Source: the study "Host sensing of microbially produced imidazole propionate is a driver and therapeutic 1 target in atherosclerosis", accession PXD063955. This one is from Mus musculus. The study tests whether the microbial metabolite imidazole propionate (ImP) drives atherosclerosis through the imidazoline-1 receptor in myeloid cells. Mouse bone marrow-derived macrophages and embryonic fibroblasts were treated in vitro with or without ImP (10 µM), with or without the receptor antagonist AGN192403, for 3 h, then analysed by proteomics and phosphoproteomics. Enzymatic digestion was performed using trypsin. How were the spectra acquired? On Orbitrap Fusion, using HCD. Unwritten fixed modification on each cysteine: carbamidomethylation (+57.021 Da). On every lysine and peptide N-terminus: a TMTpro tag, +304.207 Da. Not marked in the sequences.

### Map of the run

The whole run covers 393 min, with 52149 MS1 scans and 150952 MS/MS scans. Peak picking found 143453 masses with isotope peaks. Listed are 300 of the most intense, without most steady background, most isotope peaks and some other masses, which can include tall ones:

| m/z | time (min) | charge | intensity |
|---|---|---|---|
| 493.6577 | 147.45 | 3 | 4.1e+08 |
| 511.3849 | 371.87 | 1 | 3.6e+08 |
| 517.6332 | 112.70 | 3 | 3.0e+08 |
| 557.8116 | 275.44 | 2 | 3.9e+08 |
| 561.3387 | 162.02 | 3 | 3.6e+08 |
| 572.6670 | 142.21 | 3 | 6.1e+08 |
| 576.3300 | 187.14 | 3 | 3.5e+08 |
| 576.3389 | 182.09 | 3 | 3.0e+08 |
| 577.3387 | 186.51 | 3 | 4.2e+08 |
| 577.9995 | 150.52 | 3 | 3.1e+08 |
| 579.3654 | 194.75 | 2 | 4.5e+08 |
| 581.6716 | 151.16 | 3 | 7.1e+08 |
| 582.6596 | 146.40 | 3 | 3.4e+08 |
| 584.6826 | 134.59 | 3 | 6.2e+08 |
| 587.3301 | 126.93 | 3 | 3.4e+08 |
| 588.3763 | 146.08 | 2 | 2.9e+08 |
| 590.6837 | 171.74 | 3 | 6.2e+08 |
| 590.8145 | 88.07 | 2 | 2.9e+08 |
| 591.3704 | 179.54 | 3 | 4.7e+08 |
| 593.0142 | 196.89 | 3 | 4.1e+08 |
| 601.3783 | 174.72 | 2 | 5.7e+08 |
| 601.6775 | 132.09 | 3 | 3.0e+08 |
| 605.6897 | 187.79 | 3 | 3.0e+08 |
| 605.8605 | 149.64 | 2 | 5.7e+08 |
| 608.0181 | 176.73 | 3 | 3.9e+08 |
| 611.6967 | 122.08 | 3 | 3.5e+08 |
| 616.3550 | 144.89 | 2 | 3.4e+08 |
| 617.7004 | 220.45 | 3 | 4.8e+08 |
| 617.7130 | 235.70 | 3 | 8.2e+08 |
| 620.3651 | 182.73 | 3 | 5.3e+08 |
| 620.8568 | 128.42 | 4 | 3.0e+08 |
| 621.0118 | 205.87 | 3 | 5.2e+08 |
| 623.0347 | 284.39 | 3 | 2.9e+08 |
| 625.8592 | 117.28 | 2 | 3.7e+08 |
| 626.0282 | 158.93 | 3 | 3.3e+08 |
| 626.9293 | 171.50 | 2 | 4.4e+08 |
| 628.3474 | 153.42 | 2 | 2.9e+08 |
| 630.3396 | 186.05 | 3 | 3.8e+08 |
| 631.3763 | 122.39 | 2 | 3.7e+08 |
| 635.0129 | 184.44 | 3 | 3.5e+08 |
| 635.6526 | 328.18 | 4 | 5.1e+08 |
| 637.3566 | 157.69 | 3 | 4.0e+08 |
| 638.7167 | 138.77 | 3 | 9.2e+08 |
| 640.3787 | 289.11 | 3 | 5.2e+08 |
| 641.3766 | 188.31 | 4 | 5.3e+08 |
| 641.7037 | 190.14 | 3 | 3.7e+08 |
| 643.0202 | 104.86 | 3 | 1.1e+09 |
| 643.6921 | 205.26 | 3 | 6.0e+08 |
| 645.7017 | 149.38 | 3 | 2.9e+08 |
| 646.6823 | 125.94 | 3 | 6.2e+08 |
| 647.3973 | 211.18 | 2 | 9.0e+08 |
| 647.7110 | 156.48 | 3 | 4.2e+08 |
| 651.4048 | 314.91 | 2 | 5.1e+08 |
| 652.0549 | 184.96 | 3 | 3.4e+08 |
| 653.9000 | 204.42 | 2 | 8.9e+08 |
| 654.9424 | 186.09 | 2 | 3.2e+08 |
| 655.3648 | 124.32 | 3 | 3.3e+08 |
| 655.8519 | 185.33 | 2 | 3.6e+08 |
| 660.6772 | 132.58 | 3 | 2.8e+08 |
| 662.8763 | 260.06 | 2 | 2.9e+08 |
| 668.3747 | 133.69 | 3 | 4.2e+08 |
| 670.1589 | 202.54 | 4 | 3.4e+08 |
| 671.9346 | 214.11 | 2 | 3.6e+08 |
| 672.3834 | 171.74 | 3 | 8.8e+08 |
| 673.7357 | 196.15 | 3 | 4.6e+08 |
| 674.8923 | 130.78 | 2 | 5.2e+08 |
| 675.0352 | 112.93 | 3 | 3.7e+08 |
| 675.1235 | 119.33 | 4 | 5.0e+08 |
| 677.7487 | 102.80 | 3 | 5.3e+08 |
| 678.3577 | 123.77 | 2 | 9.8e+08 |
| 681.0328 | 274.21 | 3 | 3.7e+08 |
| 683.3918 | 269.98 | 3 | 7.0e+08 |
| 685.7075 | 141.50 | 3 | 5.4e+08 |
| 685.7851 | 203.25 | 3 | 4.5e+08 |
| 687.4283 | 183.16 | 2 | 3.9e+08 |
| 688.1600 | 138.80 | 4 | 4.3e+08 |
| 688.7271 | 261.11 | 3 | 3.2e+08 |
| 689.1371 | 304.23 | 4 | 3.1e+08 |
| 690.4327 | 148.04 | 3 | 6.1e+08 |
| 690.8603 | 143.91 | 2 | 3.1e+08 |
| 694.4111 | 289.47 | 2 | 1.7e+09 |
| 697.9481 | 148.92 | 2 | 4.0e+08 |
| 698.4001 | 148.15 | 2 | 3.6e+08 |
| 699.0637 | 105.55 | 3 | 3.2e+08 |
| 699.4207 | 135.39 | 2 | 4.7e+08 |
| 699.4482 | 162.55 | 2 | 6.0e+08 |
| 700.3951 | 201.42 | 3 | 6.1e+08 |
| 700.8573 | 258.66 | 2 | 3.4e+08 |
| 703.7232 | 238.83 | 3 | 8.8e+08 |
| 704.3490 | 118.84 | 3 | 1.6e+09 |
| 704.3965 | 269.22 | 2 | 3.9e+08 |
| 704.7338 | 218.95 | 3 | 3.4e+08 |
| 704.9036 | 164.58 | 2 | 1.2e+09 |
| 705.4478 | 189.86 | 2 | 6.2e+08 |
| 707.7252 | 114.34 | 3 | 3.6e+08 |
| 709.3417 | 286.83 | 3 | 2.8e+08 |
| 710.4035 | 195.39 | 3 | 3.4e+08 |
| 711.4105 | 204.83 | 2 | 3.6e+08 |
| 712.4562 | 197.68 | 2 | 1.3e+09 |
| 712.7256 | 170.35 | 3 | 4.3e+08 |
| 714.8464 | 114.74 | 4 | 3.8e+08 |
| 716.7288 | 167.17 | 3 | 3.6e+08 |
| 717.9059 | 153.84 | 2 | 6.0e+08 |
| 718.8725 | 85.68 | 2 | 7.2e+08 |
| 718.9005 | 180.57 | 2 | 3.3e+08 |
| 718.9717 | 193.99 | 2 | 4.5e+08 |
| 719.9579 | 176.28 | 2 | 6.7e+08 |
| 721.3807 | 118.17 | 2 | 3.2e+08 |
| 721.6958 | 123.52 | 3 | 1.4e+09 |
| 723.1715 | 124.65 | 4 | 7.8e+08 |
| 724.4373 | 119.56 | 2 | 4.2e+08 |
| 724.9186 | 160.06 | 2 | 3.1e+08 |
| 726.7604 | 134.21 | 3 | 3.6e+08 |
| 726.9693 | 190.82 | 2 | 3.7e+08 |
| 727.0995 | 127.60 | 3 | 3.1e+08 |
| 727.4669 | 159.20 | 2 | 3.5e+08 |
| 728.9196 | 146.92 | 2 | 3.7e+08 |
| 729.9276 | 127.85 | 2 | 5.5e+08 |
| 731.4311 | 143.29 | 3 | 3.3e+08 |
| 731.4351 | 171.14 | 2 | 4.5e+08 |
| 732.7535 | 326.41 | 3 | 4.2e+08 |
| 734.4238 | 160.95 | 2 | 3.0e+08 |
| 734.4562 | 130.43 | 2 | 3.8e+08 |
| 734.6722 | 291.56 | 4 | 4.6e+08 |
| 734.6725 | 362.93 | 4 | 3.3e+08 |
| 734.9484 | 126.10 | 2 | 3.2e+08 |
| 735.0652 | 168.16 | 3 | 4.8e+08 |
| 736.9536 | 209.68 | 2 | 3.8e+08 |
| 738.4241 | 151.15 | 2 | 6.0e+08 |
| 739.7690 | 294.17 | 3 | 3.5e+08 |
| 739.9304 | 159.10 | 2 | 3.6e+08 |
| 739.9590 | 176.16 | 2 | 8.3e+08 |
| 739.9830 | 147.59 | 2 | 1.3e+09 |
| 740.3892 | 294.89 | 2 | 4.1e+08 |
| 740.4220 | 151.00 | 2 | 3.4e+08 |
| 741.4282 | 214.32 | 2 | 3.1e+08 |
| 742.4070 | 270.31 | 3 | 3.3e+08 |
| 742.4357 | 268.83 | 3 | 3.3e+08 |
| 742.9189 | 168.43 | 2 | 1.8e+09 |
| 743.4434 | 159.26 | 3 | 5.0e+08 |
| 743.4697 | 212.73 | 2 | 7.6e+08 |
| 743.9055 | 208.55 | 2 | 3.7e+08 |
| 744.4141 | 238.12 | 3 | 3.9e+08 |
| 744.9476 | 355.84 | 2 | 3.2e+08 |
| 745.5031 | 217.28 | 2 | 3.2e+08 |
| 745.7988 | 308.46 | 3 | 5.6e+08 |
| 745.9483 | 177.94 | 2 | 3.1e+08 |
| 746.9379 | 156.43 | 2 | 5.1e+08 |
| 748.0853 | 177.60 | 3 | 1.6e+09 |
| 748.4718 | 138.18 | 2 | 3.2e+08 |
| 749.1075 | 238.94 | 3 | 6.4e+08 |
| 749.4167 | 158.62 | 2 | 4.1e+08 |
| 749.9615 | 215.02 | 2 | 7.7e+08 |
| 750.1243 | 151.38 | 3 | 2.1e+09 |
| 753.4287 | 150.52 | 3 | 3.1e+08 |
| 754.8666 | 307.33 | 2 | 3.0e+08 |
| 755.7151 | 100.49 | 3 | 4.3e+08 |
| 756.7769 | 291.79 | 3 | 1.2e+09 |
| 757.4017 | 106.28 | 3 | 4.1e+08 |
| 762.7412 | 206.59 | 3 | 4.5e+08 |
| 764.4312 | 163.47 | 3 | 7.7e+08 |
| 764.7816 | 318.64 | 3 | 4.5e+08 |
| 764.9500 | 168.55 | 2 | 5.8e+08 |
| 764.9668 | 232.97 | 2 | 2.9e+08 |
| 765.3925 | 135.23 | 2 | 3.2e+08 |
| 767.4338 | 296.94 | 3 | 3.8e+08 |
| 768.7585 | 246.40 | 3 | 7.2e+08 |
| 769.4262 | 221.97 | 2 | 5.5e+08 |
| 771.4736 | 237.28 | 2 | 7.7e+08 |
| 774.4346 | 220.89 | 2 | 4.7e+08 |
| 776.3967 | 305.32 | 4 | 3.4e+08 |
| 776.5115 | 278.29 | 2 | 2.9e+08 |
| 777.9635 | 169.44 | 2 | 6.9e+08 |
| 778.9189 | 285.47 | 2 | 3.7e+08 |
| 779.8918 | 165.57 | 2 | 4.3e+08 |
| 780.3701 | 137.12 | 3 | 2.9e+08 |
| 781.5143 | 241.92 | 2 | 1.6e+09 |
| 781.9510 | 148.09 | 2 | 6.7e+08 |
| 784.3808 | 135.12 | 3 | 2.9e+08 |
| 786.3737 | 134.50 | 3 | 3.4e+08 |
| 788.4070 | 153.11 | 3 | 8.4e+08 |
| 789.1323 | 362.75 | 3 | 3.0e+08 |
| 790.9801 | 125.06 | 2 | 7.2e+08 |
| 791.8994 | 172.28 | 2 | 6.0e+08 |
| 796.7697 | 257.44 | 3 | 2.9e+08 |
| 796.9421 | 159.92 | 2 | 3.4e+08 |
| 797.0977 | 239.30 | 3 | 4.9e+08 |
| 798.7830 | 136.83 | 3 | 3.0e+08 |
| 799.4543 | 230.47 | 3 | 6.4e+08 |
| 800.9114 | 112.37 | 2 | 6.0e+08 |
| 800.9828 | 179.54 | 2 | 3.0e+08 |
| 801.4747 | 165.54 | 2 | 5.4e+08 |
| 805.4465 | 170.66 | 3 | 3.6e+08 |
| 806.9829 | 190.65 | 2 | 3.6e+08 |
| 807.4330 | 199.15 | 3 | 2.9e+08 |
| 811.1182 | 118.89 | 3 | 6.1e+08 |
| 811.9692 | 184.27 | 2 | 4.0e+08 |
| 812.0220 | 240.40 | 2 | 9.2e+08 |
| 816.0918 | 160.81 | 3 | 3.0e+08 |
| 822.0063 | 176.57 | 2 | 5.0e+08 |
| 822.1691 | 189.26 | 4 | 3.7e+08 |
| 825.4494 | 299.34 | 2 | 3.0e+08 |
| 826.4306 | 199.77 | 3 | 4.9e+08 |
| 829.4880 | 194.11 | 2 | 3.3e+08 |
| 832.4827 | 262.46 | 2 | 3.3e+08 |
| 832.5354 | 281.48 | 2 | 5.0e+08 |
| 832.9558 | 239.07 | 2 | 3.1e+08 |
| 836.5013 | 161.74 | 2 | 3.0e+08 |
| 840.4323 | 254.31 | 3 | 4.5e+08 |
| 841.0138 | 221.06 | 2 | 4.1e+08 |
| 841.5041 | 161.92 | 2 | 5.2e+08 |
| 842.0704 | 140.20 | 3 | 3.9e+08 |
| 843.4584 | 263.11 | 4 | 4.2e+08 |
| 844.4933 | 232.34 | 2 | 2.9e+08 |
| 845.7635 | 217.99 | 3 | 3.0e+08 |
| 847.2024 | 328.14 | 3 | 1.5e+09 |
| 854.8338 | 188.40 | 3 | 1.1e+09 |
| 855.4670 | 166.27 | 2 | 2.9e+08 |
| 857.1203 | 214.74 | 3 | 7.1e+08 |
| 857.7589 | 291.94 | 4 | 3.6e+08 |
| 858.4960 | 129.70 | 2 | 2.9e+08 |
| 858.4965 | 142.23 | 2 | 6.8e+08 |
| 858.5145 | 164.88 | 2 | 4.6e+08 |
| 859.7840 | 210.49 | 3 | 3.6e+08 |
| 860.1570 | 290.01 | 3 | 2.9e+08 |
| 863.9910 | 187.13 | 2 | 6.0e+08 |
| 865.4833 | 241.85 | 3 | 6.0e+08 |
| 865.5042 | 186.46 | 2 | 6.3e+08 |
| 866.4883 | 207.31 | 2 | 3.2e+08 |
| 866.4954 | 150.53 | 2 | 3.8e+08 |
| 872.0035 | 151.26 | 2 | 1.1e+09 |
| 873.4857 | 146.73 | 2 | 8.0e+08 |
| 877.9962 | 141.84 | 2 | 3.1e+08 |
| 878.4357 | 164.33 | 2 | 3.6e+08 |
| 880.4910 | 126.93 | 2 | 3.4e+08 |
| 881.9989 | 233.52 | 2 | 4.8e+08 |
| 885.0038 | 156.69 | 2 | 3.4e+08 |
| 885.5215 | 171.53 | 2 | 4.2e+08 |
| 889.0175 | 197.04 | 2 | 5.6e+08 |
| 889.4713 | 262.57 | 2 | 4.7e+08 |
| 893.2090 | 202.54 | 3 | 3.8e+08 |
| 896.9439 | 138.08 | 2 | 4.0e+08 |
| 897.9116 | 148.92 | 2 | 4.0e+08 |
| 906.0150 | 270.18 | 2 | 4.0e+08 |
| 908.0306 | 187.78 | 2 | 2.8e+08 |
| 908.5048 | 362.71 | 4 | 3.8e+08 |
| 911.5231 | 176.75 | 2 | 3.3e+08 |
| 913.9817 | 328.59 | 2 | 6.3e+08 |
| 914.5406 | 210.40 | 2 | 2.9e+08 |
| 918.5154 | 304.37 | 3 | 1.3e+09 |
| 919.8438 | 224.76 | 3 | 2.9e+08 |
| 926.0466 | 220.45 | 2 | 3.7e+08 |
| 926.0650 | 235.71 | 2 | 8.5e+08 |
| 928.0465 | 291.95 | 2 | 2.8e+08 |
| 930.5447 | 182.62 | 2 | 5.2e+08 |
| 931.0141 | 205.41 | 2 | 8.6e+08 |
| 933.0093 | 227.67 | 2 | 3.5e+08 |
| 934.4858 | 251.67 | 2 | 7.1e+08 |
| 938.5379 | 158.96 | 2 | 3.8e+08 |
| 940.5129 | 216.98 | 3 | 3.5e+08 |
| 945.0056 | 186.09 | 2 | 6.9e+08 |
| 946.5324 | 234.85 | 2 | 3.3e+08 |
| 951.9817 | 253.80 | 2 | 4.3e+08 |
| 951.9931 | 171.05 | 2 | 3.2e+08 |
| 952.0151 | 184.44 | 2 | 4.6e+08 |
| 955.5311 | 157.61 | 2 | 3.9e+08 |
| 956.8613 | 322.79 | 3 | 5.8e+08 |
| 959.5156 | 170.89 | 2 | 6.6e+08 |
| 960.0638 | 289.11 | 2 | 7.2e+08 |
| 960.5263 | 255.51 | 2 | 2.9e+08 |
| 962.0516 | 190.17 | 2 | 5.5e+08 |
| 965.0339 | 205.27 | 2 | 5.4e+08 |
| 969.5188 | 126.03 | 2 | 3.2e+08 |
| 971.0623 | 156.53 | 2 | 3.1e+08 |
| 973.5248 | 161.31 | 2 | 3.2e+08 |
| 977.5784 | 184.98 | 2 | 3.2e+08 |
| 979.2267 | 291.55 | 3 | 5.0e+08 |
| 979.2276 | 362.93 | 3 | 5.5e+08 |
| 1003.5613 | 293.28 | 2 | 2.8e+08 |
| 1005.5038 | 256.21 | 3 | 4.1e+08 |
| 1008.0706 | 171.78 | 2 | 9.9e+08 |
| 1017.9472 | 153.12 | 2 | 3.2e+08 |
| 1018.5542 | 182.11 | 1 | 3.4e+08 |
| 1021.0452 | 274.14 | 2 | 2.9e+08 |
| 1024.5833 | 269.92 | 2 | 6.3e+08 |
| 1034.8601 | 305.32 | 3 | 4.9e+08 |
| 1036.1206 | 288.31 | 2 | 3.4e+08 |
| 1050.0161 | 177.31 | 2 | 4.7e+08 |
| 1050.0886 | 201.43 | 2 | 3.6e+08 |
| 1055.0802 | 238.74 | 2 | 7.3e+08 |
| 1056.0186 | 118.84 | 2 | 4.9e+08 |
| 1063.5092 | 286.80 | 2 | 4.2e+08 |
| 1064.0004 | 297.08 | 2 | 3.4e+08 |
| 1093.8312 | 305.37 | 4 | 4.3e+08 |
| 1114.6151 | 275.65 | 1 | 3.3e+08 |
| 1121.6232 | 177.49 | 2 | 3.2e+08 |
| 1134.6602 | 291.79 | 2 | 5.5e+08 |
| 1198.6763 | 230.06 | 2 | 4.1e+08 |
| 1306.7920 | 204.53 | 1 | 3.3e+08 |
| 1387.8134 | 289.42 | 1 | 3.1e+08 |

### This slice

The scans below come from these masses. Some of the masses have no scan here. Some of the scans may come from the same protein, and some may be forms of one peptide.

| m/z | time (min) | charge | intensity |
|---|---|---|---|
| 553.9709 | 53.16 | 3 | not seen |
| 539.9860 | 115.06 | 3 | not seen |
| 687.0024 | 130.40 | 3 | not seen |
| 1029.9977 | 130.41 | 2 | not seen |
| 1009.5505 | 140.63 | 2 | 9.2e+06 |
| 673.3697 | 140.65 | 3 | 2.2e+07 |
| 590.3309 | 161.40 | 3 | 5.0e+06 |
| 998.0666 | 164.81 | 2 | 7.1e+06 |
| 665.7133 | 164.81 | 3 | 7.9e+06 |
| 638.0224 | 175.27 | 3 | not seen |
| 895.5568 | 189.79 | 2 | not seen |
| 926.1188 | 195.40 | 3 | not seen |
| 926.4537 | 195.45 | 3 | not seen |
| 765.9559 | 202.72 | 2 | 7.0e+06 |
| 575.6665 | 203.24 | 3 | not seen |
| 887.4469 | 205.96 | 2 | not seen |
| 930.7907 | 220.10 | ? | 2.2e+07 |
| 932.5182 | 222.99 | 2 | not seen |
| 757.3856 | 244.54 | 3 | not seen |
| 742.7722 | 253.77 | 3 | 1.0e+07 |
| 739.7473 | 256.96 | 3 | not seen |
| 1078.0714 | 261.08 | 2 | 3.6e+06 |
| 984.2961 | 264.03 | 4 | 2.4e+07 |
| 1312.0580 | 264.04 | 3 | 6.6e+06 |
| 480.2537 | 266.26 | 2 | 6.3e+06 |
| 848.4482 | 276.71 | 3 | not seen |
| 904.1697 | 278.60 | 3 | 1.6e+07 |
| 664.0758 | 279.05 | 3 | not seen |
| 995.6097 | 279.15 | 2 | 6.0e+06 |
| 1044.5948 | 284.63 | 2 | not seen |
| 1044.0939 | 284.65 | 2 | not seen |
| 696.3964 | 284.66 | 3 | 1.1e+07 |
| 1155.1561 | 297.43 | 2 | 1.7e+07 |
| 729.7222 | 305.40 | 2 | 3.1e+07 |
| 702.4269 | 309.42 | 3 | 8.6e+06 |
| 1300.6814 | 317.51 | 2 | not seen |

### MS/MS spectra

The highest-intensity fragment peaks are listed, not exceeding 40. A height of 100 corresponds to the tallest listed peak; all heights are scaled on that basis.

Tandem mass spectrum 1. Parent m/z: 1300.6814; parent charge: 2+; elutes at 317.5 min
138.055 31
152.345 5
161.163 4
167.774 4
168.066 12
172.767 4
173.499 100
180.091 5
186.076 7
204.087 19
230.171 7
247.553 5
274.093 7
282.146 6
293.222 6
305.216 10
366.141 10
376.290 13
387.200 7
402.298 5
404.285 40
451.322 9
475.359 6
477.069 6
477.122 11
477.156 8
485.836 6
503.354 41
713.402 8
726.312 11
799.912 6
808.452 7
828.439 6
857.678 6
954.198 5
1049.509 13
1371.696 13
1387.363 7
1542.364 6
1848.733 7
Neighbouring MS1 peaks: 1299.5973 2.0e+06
Plausible peptides:
1. VVPPSPMTDPTMLTDMMK with an M+1 precursor [strong, 90%]
Source protein: ER membrane protein complex subunit 3 (Emc3, Q99KI3)
Peak annotations:
503.354 b2
404.285 b1
376.290 a1
1371.696 y9
305.216 tag ion
451.322 y1
713.402 y3
475.359 a2
282.146 int. PPS
828.439 y4

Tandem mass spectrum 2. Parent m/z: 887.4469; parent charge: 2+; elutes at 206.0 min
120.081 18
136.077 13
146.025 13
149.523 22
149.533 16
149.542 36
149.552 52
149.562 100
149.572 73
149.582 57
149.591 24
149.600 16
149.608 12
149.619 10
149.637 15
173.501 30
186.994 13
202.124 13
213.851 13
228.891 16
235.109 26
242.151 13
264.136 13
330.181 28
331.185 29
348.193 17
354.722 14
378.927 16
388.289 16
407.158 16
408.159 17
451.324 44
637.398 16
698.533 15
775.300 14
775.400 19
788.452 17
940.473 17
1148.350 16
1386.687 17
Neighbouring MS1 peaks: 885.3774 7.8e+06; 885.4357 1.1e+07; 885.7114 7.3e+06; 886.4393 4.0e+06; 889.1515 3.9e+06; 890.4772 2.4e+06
Plausible peptides: unknown

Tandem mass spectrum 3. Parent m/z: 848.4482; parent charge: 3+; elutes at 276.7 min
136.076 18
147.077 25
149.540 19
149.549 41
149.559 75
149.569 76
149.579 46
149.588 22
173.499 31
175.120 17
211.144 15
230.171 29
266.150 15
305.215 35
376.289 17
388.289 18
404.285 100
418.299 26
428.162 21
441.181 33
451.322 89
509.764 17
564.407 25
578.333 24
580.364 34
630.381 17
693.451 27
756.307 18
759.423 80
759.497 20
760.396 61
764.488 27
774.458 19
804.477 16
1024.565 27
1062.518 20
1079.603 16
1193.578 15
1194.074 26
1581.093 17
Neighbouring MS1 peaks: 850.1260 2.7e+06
Plausible peptides:
1. VPEEPPAPPMDWEALEK [very strong, 99%]
Source protein: IQCJ-SCHIP1 readthrough transcript protein (Iqcj-Schip1, A0A088MLT8) (or a close relative)
Peak annotations:
404.285 b1
451.322 y1
759.423 b4
760.396 y10++
305.215 tag ion
580.364 y2
441.181 int. PPMD
1024.565 b7
764.488 y4
693.451 y3
756.307 int. PPMDWE
376.289 a1
630.381 b3
1079.603 y6
266.150 int. PPA

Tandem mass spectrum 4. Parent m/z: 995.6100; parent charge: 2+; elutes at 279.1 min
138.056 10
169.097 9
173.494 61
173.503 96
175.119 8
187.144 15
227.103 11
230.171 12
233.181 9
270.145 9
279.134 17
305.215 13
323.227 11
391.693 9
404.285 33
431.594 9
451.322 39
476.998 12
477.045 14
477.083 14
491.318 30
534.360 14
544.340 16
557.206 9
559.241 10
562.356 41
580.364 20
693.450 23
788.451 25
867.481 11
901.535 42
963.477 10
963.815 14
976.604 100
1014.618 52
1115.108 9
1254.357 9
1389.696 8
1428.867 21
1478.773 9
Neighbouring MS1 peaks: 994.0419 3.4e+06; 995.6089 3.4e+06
Plausible peptides:
1. VSAPELIPSVLEK [very strong, 99%]
Source protein: Kinetochore-associated protein 1 (Kntc1, Q8C3Y4)
Peak annotations:
976.604 y6
1014.618 b7
901.535 b6
562.356 b3
451.322 y1
404.285 b1
491.318 b2
788.451 b5
693.450 y3
1428.867 y10
580.364 y2
544.340 b3-H2O
534.360 a3
305.215 tag ion
227.103 int. PE
169.097 int. AP

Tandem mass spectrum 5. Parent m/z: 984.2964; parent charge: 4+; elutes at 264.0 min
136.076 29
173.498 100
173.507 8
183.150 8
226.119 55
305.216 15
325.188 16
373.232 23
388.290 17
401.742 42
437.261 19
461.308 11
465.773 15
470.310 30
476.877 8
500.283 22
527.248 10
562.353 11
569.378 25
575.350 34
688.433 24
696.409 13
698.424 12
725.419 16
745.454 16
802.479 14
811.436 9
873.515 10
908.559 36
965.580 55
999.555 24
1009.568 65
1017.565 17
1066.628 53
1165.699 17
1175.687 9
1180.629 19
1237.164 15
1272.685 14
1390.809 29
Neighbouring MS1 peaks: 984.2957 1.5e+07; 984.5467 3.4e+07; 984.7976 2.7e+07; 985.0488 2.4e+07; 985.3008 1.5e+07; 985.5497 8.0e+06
Plausible peptides:
1. GVNIGGAGSYIYEKPQTEAPQVTGPIEVPVVR [very strong, 99%]
Source protein: Cysteine-rich protein 2 (Crip2, Q9DCT8)
Peak annotations:
1009.568 b14++
965.580 y9
226.119 int. PQ
1066.628 y10
908.559 y8
575.350 b3
470.310 y4
136.076 immonium Y
1390.809 y13
569.378 y5
999.555 b9-H2O
688.433 b4
1180.629 b10
1165.699 y11
1017.565 b9
725.419 int. YEK
325.188 int. PQV
745.454 b5
305.216 tag ion
1237.164 b18++
802.479 b6
1272.685 b19++
698.424 y6
461.308 b2
562.353 int. EK
527.248 int. SYIY
873.515 b7

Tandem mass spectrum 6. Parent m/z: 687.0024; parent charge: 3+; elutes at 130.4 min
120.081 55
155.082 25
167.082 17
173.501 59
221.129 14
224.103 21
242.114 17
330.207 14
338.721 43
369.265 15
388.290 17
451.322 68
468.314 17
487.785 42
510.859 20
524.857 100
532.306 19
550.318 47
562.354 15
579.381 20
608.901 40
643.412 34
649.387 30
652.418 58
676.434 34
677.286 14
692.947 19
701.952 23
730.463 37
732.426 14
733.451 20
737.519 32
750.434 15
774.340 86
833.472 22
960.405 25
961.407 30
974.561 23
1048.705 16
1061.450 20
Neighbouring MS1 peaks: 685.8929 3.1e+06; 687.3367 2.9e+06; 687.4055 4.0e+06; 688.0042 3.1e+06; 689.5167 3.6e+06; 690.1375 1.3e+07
Plausible peptides:
1. ASSVTTFTGEPNMCPR [strong, 90%]
Source protein: Cysteine-rich protein 2 (Crip2, Q9DCT8)
Peak annotations:
774.340 y6
120.081 immonium F
550.318 b3
649.387 b4
961.407 y8 isotope
960.405 y8
833.472 b6-H2O
1061.450 y9
532.306 b3-H2O
750.434 b5
732.426 b5-H2O
677.286 y5
Apparently also in the isolation window: KPTLPASVGPSEPGSGPQK (4+), giving y1 451.322, y2 579.381, y3 676.434, y4 733.451, y7 974.561, b4 1048.705

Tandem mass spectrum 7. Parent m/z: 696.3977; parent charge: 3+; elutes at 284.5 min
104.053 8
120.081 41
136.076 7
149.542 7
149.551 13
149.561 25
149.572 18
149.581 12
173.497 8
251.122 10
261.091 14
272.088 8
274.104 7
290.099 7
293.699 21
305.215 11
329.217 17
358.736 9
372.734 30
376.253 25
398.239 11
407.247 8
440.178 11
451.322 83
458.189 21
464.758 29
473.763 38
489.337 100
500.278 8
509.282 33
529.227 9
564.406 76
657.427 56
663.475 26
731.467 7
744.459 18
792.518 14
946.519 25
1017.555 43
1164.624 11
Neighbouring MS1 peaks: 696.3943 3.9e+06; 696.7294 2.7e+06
Plausible peptides:
1. ALPASSDAFMEVLK [very strong, 99%]
Source protein: Kinetochore-associated protein 1 (Kntc1, Q8C3Y4)
Peak annotations:
489.337 b2
451.322 y1
564.406 y2
657.427 b4
1017.555 b8
120.081 immonium F
663.475 y3
946.519 b7
376.253 b1
458.189 int. PASSD
744.459 b5
261.091 int. ME
792.518 y4
305.215 tag ion
1164.624 b9
529.227 int. PASSDA
104.053 immonium M
272.088 int. SSD-H2O
290.099 int. SSD
274.104 int. SDA

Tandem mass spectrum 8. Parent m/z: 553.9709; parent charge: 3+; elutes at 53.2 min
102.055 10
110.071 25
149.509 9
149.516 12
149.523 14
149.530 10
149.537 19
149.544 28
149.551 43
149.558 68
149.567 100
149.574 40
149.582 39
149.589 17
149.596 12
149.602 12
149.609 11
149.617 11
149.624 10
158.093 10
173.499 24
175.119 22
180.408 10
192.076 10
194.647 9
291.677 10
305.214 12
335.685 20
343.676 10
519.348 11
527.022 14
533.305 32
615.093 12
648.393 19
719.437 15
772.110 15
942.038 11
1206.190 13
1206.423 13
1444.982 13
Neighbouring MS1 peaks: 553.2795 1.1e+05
Plausible peptides:
1. TIEAEAAHGTVTR [strong, 85%]
Source protein: Isocitrate dehydrogenase [NADP], mitochondrial (Idh2, P54071)
Peak annotations:
533.305 y5
110.071 immonium H
175.119 y1
335.685 y6++
648.393 b3
305.214 tag ion
519.348 b2
102.055 immonium E
158.093 y1-NH3

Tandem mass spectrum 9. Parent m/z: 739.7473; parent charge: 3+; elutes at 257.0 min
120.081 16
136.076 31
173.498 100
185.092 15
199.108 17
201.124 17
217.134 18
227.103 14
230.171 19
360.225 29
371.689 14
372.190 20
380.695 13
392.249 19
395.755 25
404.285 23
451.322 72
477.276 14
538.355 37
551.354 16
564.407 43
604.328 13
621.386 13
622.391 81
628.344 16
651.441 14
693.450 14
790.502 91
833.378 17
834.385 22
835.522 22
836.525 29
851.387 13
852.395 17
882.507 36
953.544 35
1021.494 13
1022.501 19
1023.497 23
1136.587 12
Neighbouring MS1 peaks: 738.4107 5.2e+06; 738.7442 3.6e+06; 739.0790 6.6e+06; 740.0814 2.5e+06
Plausible peptides:
1. VFAPYACGSGIPEIK [very strong, 99%]
Source protein: H(+)/Cl(-) exchange transporter 3 (Clcn3, P51791) (or a close relative)
Peak annotations:
790.502 y4
622.391 b3
451.322 y1
564.407 y2
882.507 b5
953.544 b6
136.076 immonium Y
395.755 y4++
404.285 b1
199.108 int. PE-CO
120.081 immonium F
551.354 b2
227.103 int. PE
693.450 y3
Apparently also in the isolation window: SPDCSVALPFPSISK (3+), giving y2 538.355, b3 604.328, y3 651.441, y5 835.522, b5 851.387, b7 1021.494

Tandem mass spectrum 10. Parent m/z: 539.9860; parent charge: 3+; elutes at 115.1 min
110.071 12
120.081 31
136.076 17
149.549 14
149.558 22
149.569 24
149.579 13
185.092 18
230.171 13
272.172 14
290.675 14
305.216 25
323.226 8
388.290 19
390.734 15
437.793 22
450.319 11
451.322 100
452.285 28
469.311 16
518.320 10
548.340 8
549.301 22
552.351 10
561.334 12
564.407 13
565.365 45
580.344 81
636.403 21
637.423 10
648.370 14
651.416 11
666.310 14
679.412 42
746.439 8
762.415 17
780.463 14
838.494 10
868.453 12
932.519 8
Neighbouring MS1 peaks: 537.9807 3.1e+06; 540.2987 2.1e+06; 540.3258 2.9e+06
Plausible peptides:
1. FQVTTTANK [very strong, 99%]
Source protein: Serine/threonine-protein kinase WNK1 (Wnk1, P83741)
Peak annotations:
451.322 y1
580.344 b2
565.365 y2
679.412 b3
120.081 immonium F
452.285 b1
305.216 tag ion
636.403 y3
780.463 b4
651.416 a3
552.351 a2
838.494 y5
548.340 y2-NH3

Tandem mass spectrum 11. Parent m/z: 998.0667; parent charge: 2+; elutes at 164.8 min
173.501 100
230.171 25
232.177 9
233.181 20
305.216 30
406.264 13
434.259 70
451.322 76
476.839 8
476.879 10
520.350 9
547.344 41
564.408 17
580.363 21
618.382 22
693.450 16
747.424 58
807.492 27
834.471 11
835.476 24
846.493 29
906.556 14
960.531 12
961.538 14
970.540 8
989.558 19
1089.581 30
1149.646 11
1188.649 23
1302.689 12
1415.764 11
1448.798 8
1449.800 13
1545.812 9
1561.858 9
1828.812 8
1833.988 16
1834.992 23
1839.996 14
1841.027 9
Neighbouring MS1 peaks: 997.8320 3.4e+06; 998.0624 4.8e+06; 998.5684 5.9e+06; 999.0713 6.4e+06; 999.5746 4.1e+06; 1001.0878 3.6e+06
Plausible peptides:
1. EIAEVNEVNLEK [very strong, 99%]
Source protein: Kinetochore-associated protein 1 (Kntc1, Q8C3Y4)
Peak annotations:
451.322 y1
434.259 b1
747.424 b4
547.344 b2
305.216 tag ion
1089.581 b7
846.493 b5
807.492 y4
1188.649 b8
618.382 b3
580.363 y2
989.558 precursor-NH3++
693.450 y3
906.556 y5
961.538 b6 isotope
406.264 a1
1449.800 y10 isotope
960.531 b6
1302.689 b9
1415.764 b10
1149.646 y7
1448.798 y10

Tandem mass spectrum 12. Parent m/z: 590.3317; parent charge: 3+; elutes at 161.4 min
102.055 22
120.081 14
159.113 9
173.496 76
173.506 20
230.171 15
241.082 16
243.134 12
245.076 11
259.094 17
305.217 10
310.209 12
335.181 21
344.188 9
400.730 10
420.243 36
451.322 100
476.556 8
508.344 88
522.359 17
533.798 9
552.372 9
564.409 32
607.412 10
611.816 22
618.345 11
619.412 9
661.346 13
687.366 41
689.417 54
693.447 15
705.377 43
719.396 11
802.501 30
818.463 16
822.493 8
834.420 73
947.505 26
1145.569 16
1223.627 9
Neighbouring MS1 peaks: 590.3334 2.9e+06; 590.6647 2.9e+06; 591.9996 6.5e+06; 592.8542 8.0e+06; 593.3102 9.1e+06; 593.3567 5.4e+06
Plausible peptides:
1. DPTSLEEEIK [very strong, 99%]
Source protein: Glycerol-3-phosphate acyltransferase 4 (Gpat4, Q8K2C8)
Peak annotations:
451.322 y1
705.377 b4
687.366 b4-H2O
420.243 b1
564.409 y2
947.505 b6
102.055 immonium E
818.463 b5
693.447 y3
618.345 b3
305.217 tag ion
822.493 y4

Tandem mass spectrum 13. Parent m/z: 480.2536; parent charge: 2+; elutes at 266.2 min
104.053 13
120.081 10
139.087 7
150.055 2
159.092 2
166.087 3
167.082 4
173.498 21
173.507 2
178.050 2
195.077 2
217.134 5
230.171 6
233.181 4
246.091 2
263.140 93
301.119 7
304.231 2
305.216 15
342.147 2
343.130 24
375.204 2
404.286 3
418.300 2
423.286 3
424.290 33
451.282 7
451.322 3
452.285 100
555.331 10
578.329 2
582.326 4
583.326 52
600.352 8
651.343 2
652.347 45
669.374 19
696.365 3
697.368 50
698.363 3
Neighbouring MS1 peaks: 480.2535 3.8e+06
Plausible peptides: no reliable match

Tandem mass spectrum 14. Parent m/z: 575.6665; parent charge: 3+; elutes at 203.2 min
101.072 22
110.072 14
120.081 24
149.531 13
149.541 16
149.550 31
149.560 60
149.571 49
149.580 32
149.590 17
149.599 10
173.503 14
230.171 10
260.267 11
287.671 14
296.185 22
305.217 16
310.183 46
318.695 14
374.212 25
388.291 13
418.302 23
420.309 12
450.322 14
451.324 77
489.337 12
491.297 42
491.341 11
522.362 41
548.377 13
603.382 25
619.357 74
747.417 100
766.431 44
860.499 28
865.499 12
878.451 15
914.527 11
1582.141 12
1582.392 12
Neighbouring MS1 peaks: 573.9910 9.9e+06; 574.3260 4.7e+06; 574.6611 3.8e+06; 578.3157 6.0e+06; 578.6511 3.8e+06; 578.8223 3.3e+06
Plausible peptides:
1. WQQLVDEAK [very strong, 99%]
Source protein: Kinetochore-associated protein 1 (Kntc1, Q8C3Y4)
Peak annotations:
747.417 b3
451.324 y1
619.357 b2
766.431 y4
491.297 b1
522.362 y2
860.499 b4
101.072 immonium Q
305.217 tag ion
865.499 y5

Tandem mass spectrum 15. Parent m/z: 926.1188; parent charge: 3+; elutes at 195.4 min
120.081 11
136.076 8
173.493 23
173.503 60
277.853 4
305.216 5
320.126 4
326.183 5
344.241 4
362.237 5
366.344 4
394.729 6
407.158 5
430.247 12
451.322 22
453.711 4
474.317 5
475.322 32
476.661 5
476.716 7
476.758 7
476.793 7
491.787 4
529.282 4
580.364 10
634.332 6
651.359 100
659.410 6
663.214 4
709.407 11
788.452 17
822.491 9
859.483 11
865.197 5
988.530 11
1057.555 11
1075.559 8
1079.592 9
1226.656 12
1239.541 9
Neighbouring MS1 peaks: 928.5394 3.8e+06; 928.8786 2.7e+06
Plausible peptides:
1. GIPSEAESFTTLSCEPDPPNAPR [strong, 90%]
Source protein: Fibronectin type-III domain-containing protein 3A (Fndc3a, Q8BX90)
Peak annotations:
651.359 y6
475.322 b2
788.452 b5
120.081 immonium F
859.483 b6
1057.555 b8-H2O
988.530 b7
1239.541 y11
1075.559 b8
634.332 y6-NH3
659.410 b4
326.183 y6++
305.216 tag ion
362.237 b1

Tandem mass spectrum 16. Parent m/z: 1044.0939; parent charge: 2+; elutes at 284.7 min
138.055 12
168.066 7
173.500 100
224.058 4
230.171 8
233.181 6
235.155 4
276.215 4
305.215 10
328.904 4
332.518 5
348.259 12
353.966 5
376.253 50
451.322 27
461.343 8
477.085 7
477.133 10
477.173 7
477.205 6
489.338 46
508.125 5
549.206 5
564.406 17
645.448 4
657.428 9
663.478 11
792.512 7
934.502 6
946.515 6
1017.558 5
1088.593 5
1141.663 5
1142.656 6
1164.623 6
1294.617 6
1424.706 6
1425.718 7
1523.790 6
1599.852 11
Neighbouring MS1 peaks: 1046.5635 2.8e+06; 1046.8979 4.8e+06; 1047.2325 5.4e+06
Same neutral mass as scan 7, at another charge and at about the same time. The peaks in common include scan 7's b4, b7, b8, b9, y1, y2, y3 and y4.
Plausible peptides:
1. ALPASSDAFMEVLK [very strong, 99%]
Source protein: Kinetochore-associated protein 1 (Kntc1, Q8C3Y4)
Peak annotations:
376.253 b1
489.338 b2
451.322 y1
564.406 y2
348.259 a1
663.478 y3
305.215 tag ion
657.428 b4
461.343 a2
1425.718 b11 isotope
792.512 y4
1164.623 b9
1523.790 b12
946.515 b7
1424.706 b11
1017.558 b8
1141.663 y7

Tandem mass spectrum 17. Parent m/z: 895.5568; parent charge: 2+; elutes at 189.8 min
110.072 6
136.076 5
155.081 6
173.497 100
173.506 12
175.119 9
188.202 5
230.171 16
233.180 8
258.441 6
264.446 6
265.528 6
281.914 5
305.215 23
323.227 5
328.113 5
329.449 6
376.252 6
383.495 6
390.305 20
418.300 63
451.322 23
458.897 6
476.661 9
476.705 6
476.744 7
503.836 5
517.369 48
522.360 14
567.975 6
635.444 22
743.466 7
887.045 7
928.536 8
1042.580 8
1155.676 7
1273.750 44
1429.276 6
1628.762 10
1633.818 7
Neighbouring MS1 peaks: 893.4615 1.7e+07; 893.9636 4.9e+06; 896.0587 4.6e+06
Plausible peptides:
1. IVPEGQNILAK [very strong, 99%]
Source protein: Kinetochore-associated protein 1 (Kntc1, Q8C3Y4)
Peak annotations:
418.300 b1
517.369 b2
1273.750 y9
451.322 y1
305.215 tag ion
635.444 y3
390.305 a1
522.360 y2
887.045 precursor-NH3++
1155.676 b8
743.466 b4

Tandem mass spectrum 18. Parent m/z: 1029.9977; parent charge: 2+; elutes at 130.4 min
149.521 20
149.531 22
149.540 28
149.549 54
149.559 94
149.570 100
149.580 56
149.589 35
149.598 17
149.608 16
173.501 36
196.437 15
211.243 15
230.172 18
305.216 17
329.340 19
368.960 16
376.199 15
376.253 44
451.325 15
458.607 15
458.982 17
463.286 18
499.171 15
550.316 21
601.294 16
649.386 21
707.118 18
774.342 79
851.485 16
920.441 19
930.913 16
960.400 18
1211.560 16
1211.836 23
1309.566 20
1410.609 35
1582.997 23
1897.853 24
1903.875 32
Same neutral mass as scan 6, at another charge and at about the same time. Shared peaks include that scan's b3, b4, y6 and y8.
Plausible peptides:
1. ASSVTTFTGEPNMCPR [very strong, 99%]
Source protein: Cysteine-rich protein 2 (Crip2, Q9DCT8)
Peak annotations:
774.342 y6
376.253 b1
1410.609 y12
550.316 b3
649.386 b4
1309.566 y11
960.400 y8
463.286 b2
305.216 tag ion
851.485 b6

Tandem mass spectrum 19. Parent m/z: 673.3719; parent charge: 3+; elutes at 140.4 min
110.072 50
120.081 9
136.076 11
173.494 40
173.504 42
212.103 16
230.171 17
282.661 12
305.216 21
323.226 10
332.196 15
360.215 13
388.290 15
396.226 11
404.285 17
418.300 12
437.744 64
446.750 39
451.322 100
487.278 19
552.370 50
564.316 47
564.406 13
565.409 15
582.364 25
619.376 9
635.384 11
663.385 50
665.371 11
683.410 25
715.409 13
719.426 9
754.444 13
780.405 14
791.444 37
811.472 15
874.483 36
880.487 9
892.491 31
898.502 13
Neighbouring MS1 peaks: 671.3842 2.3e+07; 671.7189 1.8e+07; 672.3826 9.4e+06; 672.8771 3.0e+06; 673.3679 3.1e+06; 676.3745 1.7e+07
Plausible peptides:
1. VCVQTVESGAMTK [very strong, 99%]
Source protein: Isocitrate dehydrogenase [NADP], mitochondrial (Idh2, P54071)
Peak annotations:
451.322 y1
552.370 y2
663.385 b3
564.316 b2
791.444 b4
874.483 b5-H2O
892.491 b5
683.410 y3
305.216 tag ion
404.285 b1
811.472 y5
754.444 y4
898.502 y6
635.384 a3
880.487 y6-H2O

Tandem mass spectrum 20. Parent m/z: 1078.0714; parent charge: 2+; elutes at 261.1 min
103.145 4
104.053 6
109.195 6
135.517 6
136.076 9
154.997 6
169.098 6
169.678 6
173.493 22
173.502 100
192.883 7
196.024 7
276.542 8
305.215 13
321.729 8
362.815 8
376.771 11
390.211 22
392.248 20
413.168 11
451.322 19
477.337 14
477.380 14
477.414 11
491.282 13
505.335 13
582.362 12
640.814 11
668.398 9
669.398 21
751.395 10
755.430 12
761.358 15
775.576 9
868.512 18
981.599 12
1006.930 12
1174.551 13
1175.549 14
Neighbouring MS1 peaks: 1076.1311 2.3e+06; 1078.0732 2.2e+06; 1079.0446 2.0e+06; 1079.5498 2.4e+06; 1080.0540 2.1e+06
Plausible peptides:
1. SIYSLILGQDNAADQSR [very strong, 99%]
Source protein: ER membrane protein complex subunit 3 (Emc3, Q99KI3)
Peak annotations:
390.211 y3
392.248 b1
868.512 b5
761.358 y7
477.337 a2
1175.549 y11 isotope
1174.551 y11
505.335 b2
305.215 tag ion
981.599 b6
755.430 b4
668.398 b3
136.076 immonium Y

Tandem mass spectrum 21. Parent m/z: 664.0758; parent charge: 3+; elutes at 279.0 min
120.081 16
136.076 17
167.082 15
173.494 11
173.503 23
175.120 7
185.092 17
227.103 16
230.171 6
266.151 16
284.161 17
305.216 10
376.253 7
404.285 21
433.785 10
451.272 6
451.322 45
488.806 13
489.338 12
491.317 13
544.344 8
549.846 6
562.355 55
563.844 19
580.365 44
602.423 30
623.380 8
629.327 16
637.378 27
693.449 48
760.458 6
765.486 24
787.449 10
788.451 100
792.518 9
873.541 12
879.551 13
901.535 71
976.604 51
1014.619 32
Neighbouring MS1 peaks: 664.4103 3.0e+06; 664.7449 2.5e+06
Same neutral mass as scan 4, in a different charge state and at about the same time. Shared peaks include scan 4's b3, b5, b6, b7, y1, y2, y3 and y6.
Plausible peptides:
1. VSAPELIPSVLEK [very strong, 99%]
Source protein: Kinetochore-associated protein 1 (Kntc1, Q8C3Y4)
Peak annotations:
788.451 b5
901.535 b6
562.355 b3
976.604 y6
693.449 y3
451.322 y1
580.365 y2
1014.619 b7
404.285 b1
284.161 int. PSV
185.092 int. PS
227.103 int. PE
266.151 int. PSV-H2O
167.082 int. PS-H2O
879.551 y5
491.317 b2
488.806 y6++
873.541 a6
305.216 tag ion
792.518 y4
544.344 b3-H2O
760.458 a5

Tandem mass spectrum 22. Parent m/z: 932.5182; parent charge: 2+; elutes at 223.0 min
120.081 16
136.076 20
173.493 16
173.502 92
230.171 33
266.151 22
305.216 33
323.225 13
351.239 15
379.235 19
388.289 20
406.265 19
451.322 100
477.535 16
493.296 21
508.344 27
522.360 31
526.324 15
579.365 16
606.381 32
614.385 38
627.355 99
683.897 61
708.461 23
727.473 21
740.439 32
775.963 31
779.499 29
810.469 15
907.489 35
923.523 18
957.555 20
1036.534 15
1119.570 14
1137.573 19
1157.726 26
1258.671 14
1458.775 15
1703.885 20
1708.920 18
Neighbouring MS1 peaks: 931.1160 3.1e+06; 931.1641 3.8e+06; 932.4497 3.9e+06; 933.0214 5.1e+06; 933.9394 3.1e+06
Plausible peptides:
1. TSIWDETLYK [very strong, 99%]
Source protein: Ras-related GTP-binding protein A (Rraga, Q80X95) (or a close relative)
Peak annotations:
451.322 y1
614.385 y2
907.489 b5
305.216 tag ion
606.381 b3
493.296 b2
727.473 y3
957.555 y5
136.076 immonium Y
1137.573 b7
406.265 b1
923.523 precursor-H2O++
1036.534 b6
1458.775 y9
1258.671 y7
1119.570 b7-H2O

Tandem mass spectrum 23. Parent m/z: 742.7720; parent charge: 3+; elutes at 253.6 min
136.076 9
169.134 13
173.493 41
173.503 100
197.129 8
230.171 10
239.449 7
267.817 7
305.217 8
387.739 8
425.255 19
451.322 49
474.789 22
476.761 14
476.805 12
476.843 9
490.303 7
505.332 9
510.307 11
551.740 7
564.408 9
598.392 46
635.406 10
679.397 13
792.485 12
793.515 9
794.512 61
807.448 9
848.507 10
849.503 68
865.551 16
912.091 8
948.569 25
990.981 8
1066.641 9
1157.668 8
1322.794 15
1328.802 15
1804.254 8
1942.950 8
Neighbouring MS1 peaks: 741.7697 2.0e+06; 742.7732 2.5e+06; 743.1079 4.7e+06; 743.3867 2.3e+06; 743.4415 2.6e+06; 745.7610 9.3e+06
Plausible peptides:
1. TVSSLGVAADGVAPVFK [very strong, 99%]
Source protein: WW domain-binding protein 4 (Wbp4, Q61048)
Peak annotations:
849.503 b6
794.512 y4
451.322 y1
598.392 y2
948.569 b7
865.551 y5
169.134 int. PV-CO
679.397 b4
792.485 b5
505.332 b2
197.129 int. PV
305.217 tag ion

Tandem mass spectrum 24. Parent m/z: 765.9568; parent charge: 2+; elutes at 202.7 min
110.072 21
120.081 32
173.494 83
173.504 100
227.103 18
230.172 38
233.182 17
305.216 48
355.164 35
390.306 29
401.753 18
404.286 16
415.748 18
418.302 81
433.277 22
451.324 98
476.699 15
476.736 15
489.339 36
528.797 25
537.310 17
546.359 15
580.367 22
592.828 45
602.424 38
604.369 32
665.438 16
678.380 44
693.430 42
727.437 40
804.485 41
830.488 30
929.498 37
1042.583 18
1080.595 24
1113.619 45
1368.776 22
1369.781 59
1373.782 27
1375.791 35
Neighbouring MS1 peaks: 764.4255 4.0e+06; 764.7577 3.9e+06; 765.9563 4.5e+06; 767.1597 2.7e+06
Plausible peptides:
1. LALSDFEK [very strong, 99%]
Source protein: Kinetochore-associated protein 1 (Kntc1, Q8C3Y4)
Peak annotations:
451.324 y1
418.302 b1
305.216 tag ion
1113.619 y7
804.485 b5
727.437 y3
602.424 b3
929.498 y5
489.339 b2
120.081 immonium F
390.306 a1
1080.595 b7
580.367 y2
1042.583 y6

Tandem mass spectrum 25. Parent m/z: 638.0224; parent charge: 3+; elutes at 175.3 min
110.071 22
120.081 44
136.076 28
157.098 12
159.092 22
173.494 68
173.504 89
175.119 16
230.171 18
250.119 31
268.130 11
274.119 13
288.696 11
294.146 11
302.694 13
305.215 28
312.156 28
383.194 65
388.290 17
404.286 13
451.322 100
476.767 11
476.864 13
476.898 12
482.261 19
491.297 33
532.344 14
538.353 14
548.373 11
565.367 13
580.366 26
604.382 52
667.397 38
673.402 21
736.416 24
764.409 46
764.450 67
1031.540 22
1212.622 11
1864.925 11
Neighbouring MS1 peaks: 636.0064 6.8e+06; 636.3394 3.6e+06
Plausible peptides:
1. WLCPSTVPSEK [very strong, 99%]
Source protein: Kinetochore-associated protein 1 (Kntc1, Q8C3Y4)
Peak annotations:
451.322 y1
764.450 y4
604.382 b2
764.409 b3
667.397 y3
491.297 b1
305.215 tag ion
580.366 y2
736.416 a3
159.092 immonium W
1031.540 b6-H2O
482.261 int. PSTVP

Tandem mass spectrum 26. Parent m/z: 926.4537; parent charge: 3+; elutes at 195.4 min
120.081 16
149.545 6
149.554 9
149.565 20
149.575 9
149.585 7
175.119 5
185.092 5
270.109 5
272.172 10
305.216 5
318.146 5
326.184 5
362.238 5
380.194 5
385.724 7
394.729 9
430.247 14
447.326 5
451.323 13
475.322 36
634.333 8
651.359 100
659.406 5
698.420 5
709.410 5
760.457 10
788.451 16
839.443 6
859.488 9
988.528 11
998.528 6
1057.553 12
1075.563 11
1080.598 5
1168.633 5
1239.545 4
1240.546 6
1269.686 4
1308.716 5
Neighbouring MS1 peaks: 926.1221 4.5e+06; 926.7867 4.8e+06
Plausible peptides:
1. GIPSEAESFTTLSCEPDPPNAPR with an M+1 precursor [very strong, 99%]
Source protein: Fibronectin type-III domain-containing protein 3A (Fndc3a, Q8BX90)
Peak annotations:
651.359 y6
475.322 b2
120.081 immonium F
788.451 b5
1057.553 b8-H2O
1075.563 b8
988.528 b7
760.457 a5
272.172 y2
859.488 b6
634.333 y6-NH3
1240.546 y11 isotope
175.119 y1
185.092 int. PS
362.238 b1
659.406 b4
380.194 int. PPNA
447.326 a2
305.216 tag ion
326.184 y6++
1239.545 y11

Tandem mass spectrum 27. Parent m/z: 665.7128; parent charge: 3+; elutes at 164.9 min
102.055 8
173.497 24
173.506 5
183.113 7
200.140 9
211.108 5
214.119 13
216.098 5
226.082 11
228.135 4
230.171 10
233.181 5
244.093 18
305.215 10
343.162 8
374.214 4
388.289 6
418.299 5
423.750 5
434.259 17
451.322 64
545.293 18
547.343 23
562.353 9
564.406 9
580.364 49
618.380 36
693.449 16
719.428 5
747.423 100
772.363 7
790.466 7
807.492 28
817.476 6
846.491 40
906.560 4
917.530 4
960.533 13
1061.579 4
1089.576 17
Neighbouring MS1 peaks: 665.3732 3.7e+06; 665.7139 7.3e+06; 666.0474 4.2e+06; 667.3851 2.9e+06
Same neutral mass as scan 11, in a different charge state and at about the same time. Recurring here: that scan's b5, b6, b7, y1, y2, y3, y4 and y5.
Plausible peptides:
1. EIAEVNEVNLEK [very strong, 99%]
Source protein: Kinetochore-associated protein 1 (Kntc1, Q8C3Y4)
Peak annotations:
747.423 b4
451.322 y1
580.364 y2
846.491 b5
618.380 b3
807.492 y4
547.343 b2
244.093 int. NE
1089.576 b7
434.259 b1
693.449 y3
960.533 b6
214.119 int. VN
226.082 int. NE-H2O
305.215 tag ion
200.140 int. NL-CO
562.353 y2-H2O
102.055 immonium E
343.162 int. EVN
790.466 y4-NH3
719.428 a4
216.098 int. NE-CO
906.560 y5
228.135 int. NL
1061.579 a7

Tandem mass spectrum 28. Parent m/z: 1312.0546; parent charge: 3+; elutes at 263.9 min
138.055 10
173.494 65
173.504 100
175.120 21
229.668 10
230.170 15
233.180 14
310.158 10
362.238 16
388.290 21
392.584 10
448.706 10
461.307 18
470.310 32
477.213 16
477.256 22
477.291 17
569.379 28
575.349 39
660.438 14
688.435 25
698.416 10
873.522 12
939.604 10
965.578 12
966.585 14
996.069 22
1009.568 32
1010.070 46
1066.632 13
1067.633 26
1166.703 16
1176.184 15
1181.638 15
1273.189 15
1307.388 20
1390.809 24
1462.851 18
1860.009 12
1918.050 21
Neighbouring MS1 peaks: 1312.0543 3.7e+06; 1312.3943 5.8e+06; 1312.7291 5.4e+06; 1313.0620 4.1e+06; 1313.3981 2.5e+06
The same neutral mass as scan 5, in a different charge state and at about the same time. The peaks in common include scan 5's b7, b14++, y4, y5, y6, y9, y10 and y13.
Plausible peptides:
1. GVNIGGAGSYIYEKPQTEAPQVTGPIEVPVVR [strong, 90%]
Source protein: Cysteine-rich protein 2 (Crip2, Q9DCT8)
Peak annotations:
1010.070 b14++ isotope
575.349 b3
470.310 y4
1009.568 b14++
569.379 y5
688.435 b4
1390.809 y13
175.120 y1
461.307 b2
362.238 b1
966.585 y9 isotope
660.438 a4
1066.632 y10
873.522 b7
965.578 y9
698.416 y6

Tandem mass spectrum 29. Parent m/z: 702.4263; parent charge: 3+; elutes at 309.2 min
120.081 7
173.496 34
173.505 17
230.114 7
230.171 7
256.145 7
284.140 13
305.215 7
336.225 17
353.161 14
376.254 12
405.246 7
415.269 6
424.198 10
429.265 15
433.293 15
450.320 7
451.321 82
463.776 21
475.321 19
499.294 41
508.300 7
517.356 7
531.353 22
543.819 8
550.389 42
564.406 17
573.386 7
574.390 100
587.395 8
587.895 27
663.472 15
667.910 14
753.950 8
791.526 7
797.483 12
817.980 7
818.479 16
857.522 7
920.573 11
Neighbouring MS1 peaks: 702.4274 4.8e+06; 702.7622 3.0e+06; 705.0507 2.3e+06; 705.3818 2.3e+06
Plausible peptides:
1. AVVPWSAAVEQLVK [very strong, 99%]
Source protein: Kinetochore-associated protein 1 (Kntc1, Q8C3Y4)
Peak annotations:
574.390 b3
451.321 y1
550.389 y2
475.321 b2
663.472 y3
284.140 int. PW
376.254 b1
920.573 y5
857.522 b5
791.526 y4
230.114 int. SAA
256.145 int. PW-CO
305.215 tag ion

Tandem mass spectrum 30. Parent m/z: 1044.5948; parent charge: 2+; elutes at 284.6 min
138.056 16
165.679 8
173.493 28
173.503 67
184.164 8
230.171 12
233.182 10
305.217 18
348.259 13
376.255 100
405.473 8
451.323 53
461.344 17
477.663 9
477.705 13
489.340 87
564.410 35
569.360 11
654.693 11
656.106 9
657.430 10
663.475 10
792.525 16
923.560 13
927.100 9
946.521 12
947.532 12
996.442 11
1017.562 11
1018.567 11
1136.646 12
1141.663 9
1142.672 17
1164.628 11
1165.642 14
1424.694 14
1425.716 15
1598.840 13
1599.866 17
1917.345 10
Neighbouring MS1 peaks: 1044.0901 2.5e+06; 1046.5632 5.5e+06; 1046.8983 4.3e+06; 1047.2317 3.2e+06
Plausible peptides:
1. ALPASSDAFMEVLK with an M+1 precursor [very strong, 99%]
Source protein: Kinetochore-associated protein 1 (Kntc1, Q8C3Y4)
Peak annotations:
376.255 b1
489.340 b2
451.323 y1
564.410 y2
305.217 tag ion
461.344 a2
1142.672 y7 isotope
792.525 y4
1424.694 b11
1598.840 y12
348.259 a1
923.560 y5
947.532 b7 isotope
946.521 b7
1018.567 b8 isotope
1164.628 b9
1017.562 b8
663.475 y3
657.430 b4
1141.663 y7

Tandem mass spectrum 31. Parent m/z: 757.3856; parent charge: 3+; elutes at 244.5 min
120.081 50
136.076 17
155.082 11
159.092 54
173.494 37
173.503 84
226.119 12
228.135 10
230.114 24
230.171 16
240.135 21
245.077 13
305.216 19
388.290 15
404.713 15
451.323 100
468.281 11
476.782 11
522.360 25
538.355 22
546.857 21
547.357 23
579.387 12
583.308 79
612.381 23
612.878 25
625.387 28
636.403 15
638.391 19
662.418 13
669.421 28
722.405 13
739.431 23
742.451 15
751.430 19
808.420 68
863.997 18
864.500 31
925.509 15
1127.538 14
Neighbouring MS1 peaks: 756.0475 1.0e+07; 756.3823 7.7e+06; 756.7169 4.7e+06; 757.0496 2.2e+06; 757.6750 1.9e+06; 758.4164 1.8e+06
Plausible peptides:
1. YDPQFGDAFWNSSK [very strong, 99%]
Source protein: Glycerol-3-phosphate acyltransferase 4 (Gpat4, Q8K2C8)
Peak annotations:
451.323 y1
583.308 b2
808.420 b4
159.092 immonium W
120.081 immonium F
625.387 y3
739.431 y4
538.355 y2
305.216 tag ion
136.076 immonium Y
925.509 y5
1127.538 b7
722.405 y4-NH3
226.119 int. PQ
468.281 b1

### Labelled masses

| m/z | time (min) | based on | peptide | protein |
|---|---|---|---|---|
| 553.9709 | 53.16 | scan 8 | TIEAEAAHGTVTR | Idh2 |
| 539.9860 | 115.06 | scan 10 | FQVTTTANK | Wnk1 |
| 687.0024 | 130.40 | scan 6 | ASSVTTFTGEPNMCPR | Crip2 |
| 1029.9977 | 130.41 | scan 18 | ASSVTTFTGEPNMCPR | Crip2 |
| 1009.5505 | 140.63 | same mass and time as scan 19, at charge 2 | VCVQTVESGAMTK | Idh2 |
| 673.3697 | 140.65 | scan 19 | VCVQTVESGAMTK | Idh2 |
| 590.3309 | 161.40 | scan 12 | DPTSLEEEIK | Gpat4 |
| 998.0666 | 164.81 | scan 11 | EIAEVNEVNLEK | Kntc1 |
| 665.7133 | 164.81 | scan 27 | EIAEVNEVNLEK | Kntc1 |
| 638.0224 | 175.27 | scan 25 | WLCPSTVPSEK | Kntc1 |
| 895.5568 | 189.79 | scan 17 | IVPEGQNILAK | Kntc1 |
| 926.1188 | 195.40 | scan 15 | GIPSEAESFTTLSCEPDPPNAPR | Fndc3a |
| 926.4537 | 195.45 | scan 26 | GIPSEAESFTTLSCEPDPPNAPR with an M+1 precursor | Fndc3a |
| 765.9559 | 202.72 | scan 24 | LALSDFEK | Kntc1 |
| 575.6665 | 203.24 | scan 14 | WQQLVDEAK | Kntc1 |
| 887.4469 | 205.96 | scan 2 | unlabelled | - |
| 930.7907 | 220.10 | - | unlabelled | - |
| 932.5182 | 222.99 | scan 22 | TSIWDETLYK | Rraga (or a close relative) |
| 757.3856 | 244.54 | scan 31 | YDPQFGDAFWNSSK | Gpat4 |
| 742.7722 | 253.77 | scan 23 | TVSSLGVAADGVAPVFK | Wbp4 |
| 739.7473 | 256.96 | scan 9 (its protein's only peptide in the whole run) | VFAPYACGSGIPEIK | Clcn3 (or a close relative) (rests on one peptide) |
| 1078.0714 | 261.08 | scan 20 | SIYSLILGQDNAADQSR | Emc3 |
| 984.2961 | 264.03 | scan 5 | GVNIGGAGSYIYEKPQTEAPQVTGPIEVPVVR | Crip2 |
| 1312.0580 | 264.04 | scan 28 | GVNIGGAGSYIYEKPQTEAPQVTGPIEVPVVR | Crip2 |
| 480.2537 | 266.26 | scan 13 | unlabelled | - |
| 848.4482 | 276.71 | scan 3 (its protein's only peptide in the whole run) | VPEEPPAPPMDWEALEK | Iqcj-Schip1 (or a close relative) (rests on one peptide) |
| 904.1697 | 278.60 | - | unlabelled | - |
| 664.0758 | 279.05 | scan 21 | VSAPELIPSVLEK | Kntc1 |
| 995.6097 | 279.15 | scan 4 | VSAPELIPSVLEK | Kntc1 |
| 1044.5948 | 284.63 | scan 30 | ALPASSDAFMEVLK with an M+1 precursor | Kntc1 |
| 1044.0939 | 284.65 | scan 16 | ALPASSDAFMEVLK | Kntc1 |
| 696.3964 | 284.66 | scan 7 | ALPASSDAFMEVLK | Kntc1 |
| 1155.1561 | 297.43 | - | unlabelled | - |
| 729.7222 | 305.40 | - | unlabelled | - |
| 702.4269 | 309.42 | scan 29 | AVVPWSAAVEQLVK | Kntc1 |
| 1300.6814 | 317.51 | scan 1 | VVPPSPMTDPTMLTDMMK with an M+1 precursor | Emc3 |

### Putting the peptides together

- Scans 1 and 20: 2 peptides of ER membrane protein complex subunit 3 (Emc3, Q99KI3). These scans cover residues 95-112 and 181-197 of its 261 residues.
- Scans 4, 7, 11, 14, 16, 17, 21, 24, 25, 27, 29 and 30: 8 peptides of Kinetochore-associated protein 1 (Kntc1, Q8C3Y4). These scans cover residues 452-460, 505-518, 616-626, 706-713, 727-739, 807-820, 1802-1813 and 1822-1832 of its 2207 residues.
- Scans 5, 6, 18 and 28: 2 peptides of Cysteine-rich protein 2 (Crip2, Q9DCT8). These scans cover residues 66-97 and 113-128 of its 208 residues.
- Scans 8 and 19: 2 peptides of Isocitrate dehydrogenase [NADP], mitochondrial (Idh2, P54071). These scans cover residues 341-353 and 401-413 of its 452 residues.
- Scans 12 and 31: 2 peptides of Glycerol-3-phosphate acyltransferase 4 (Gpat4, Q8K2C8). These scans cover residues 84-93 and 352-365 of its 456 residues.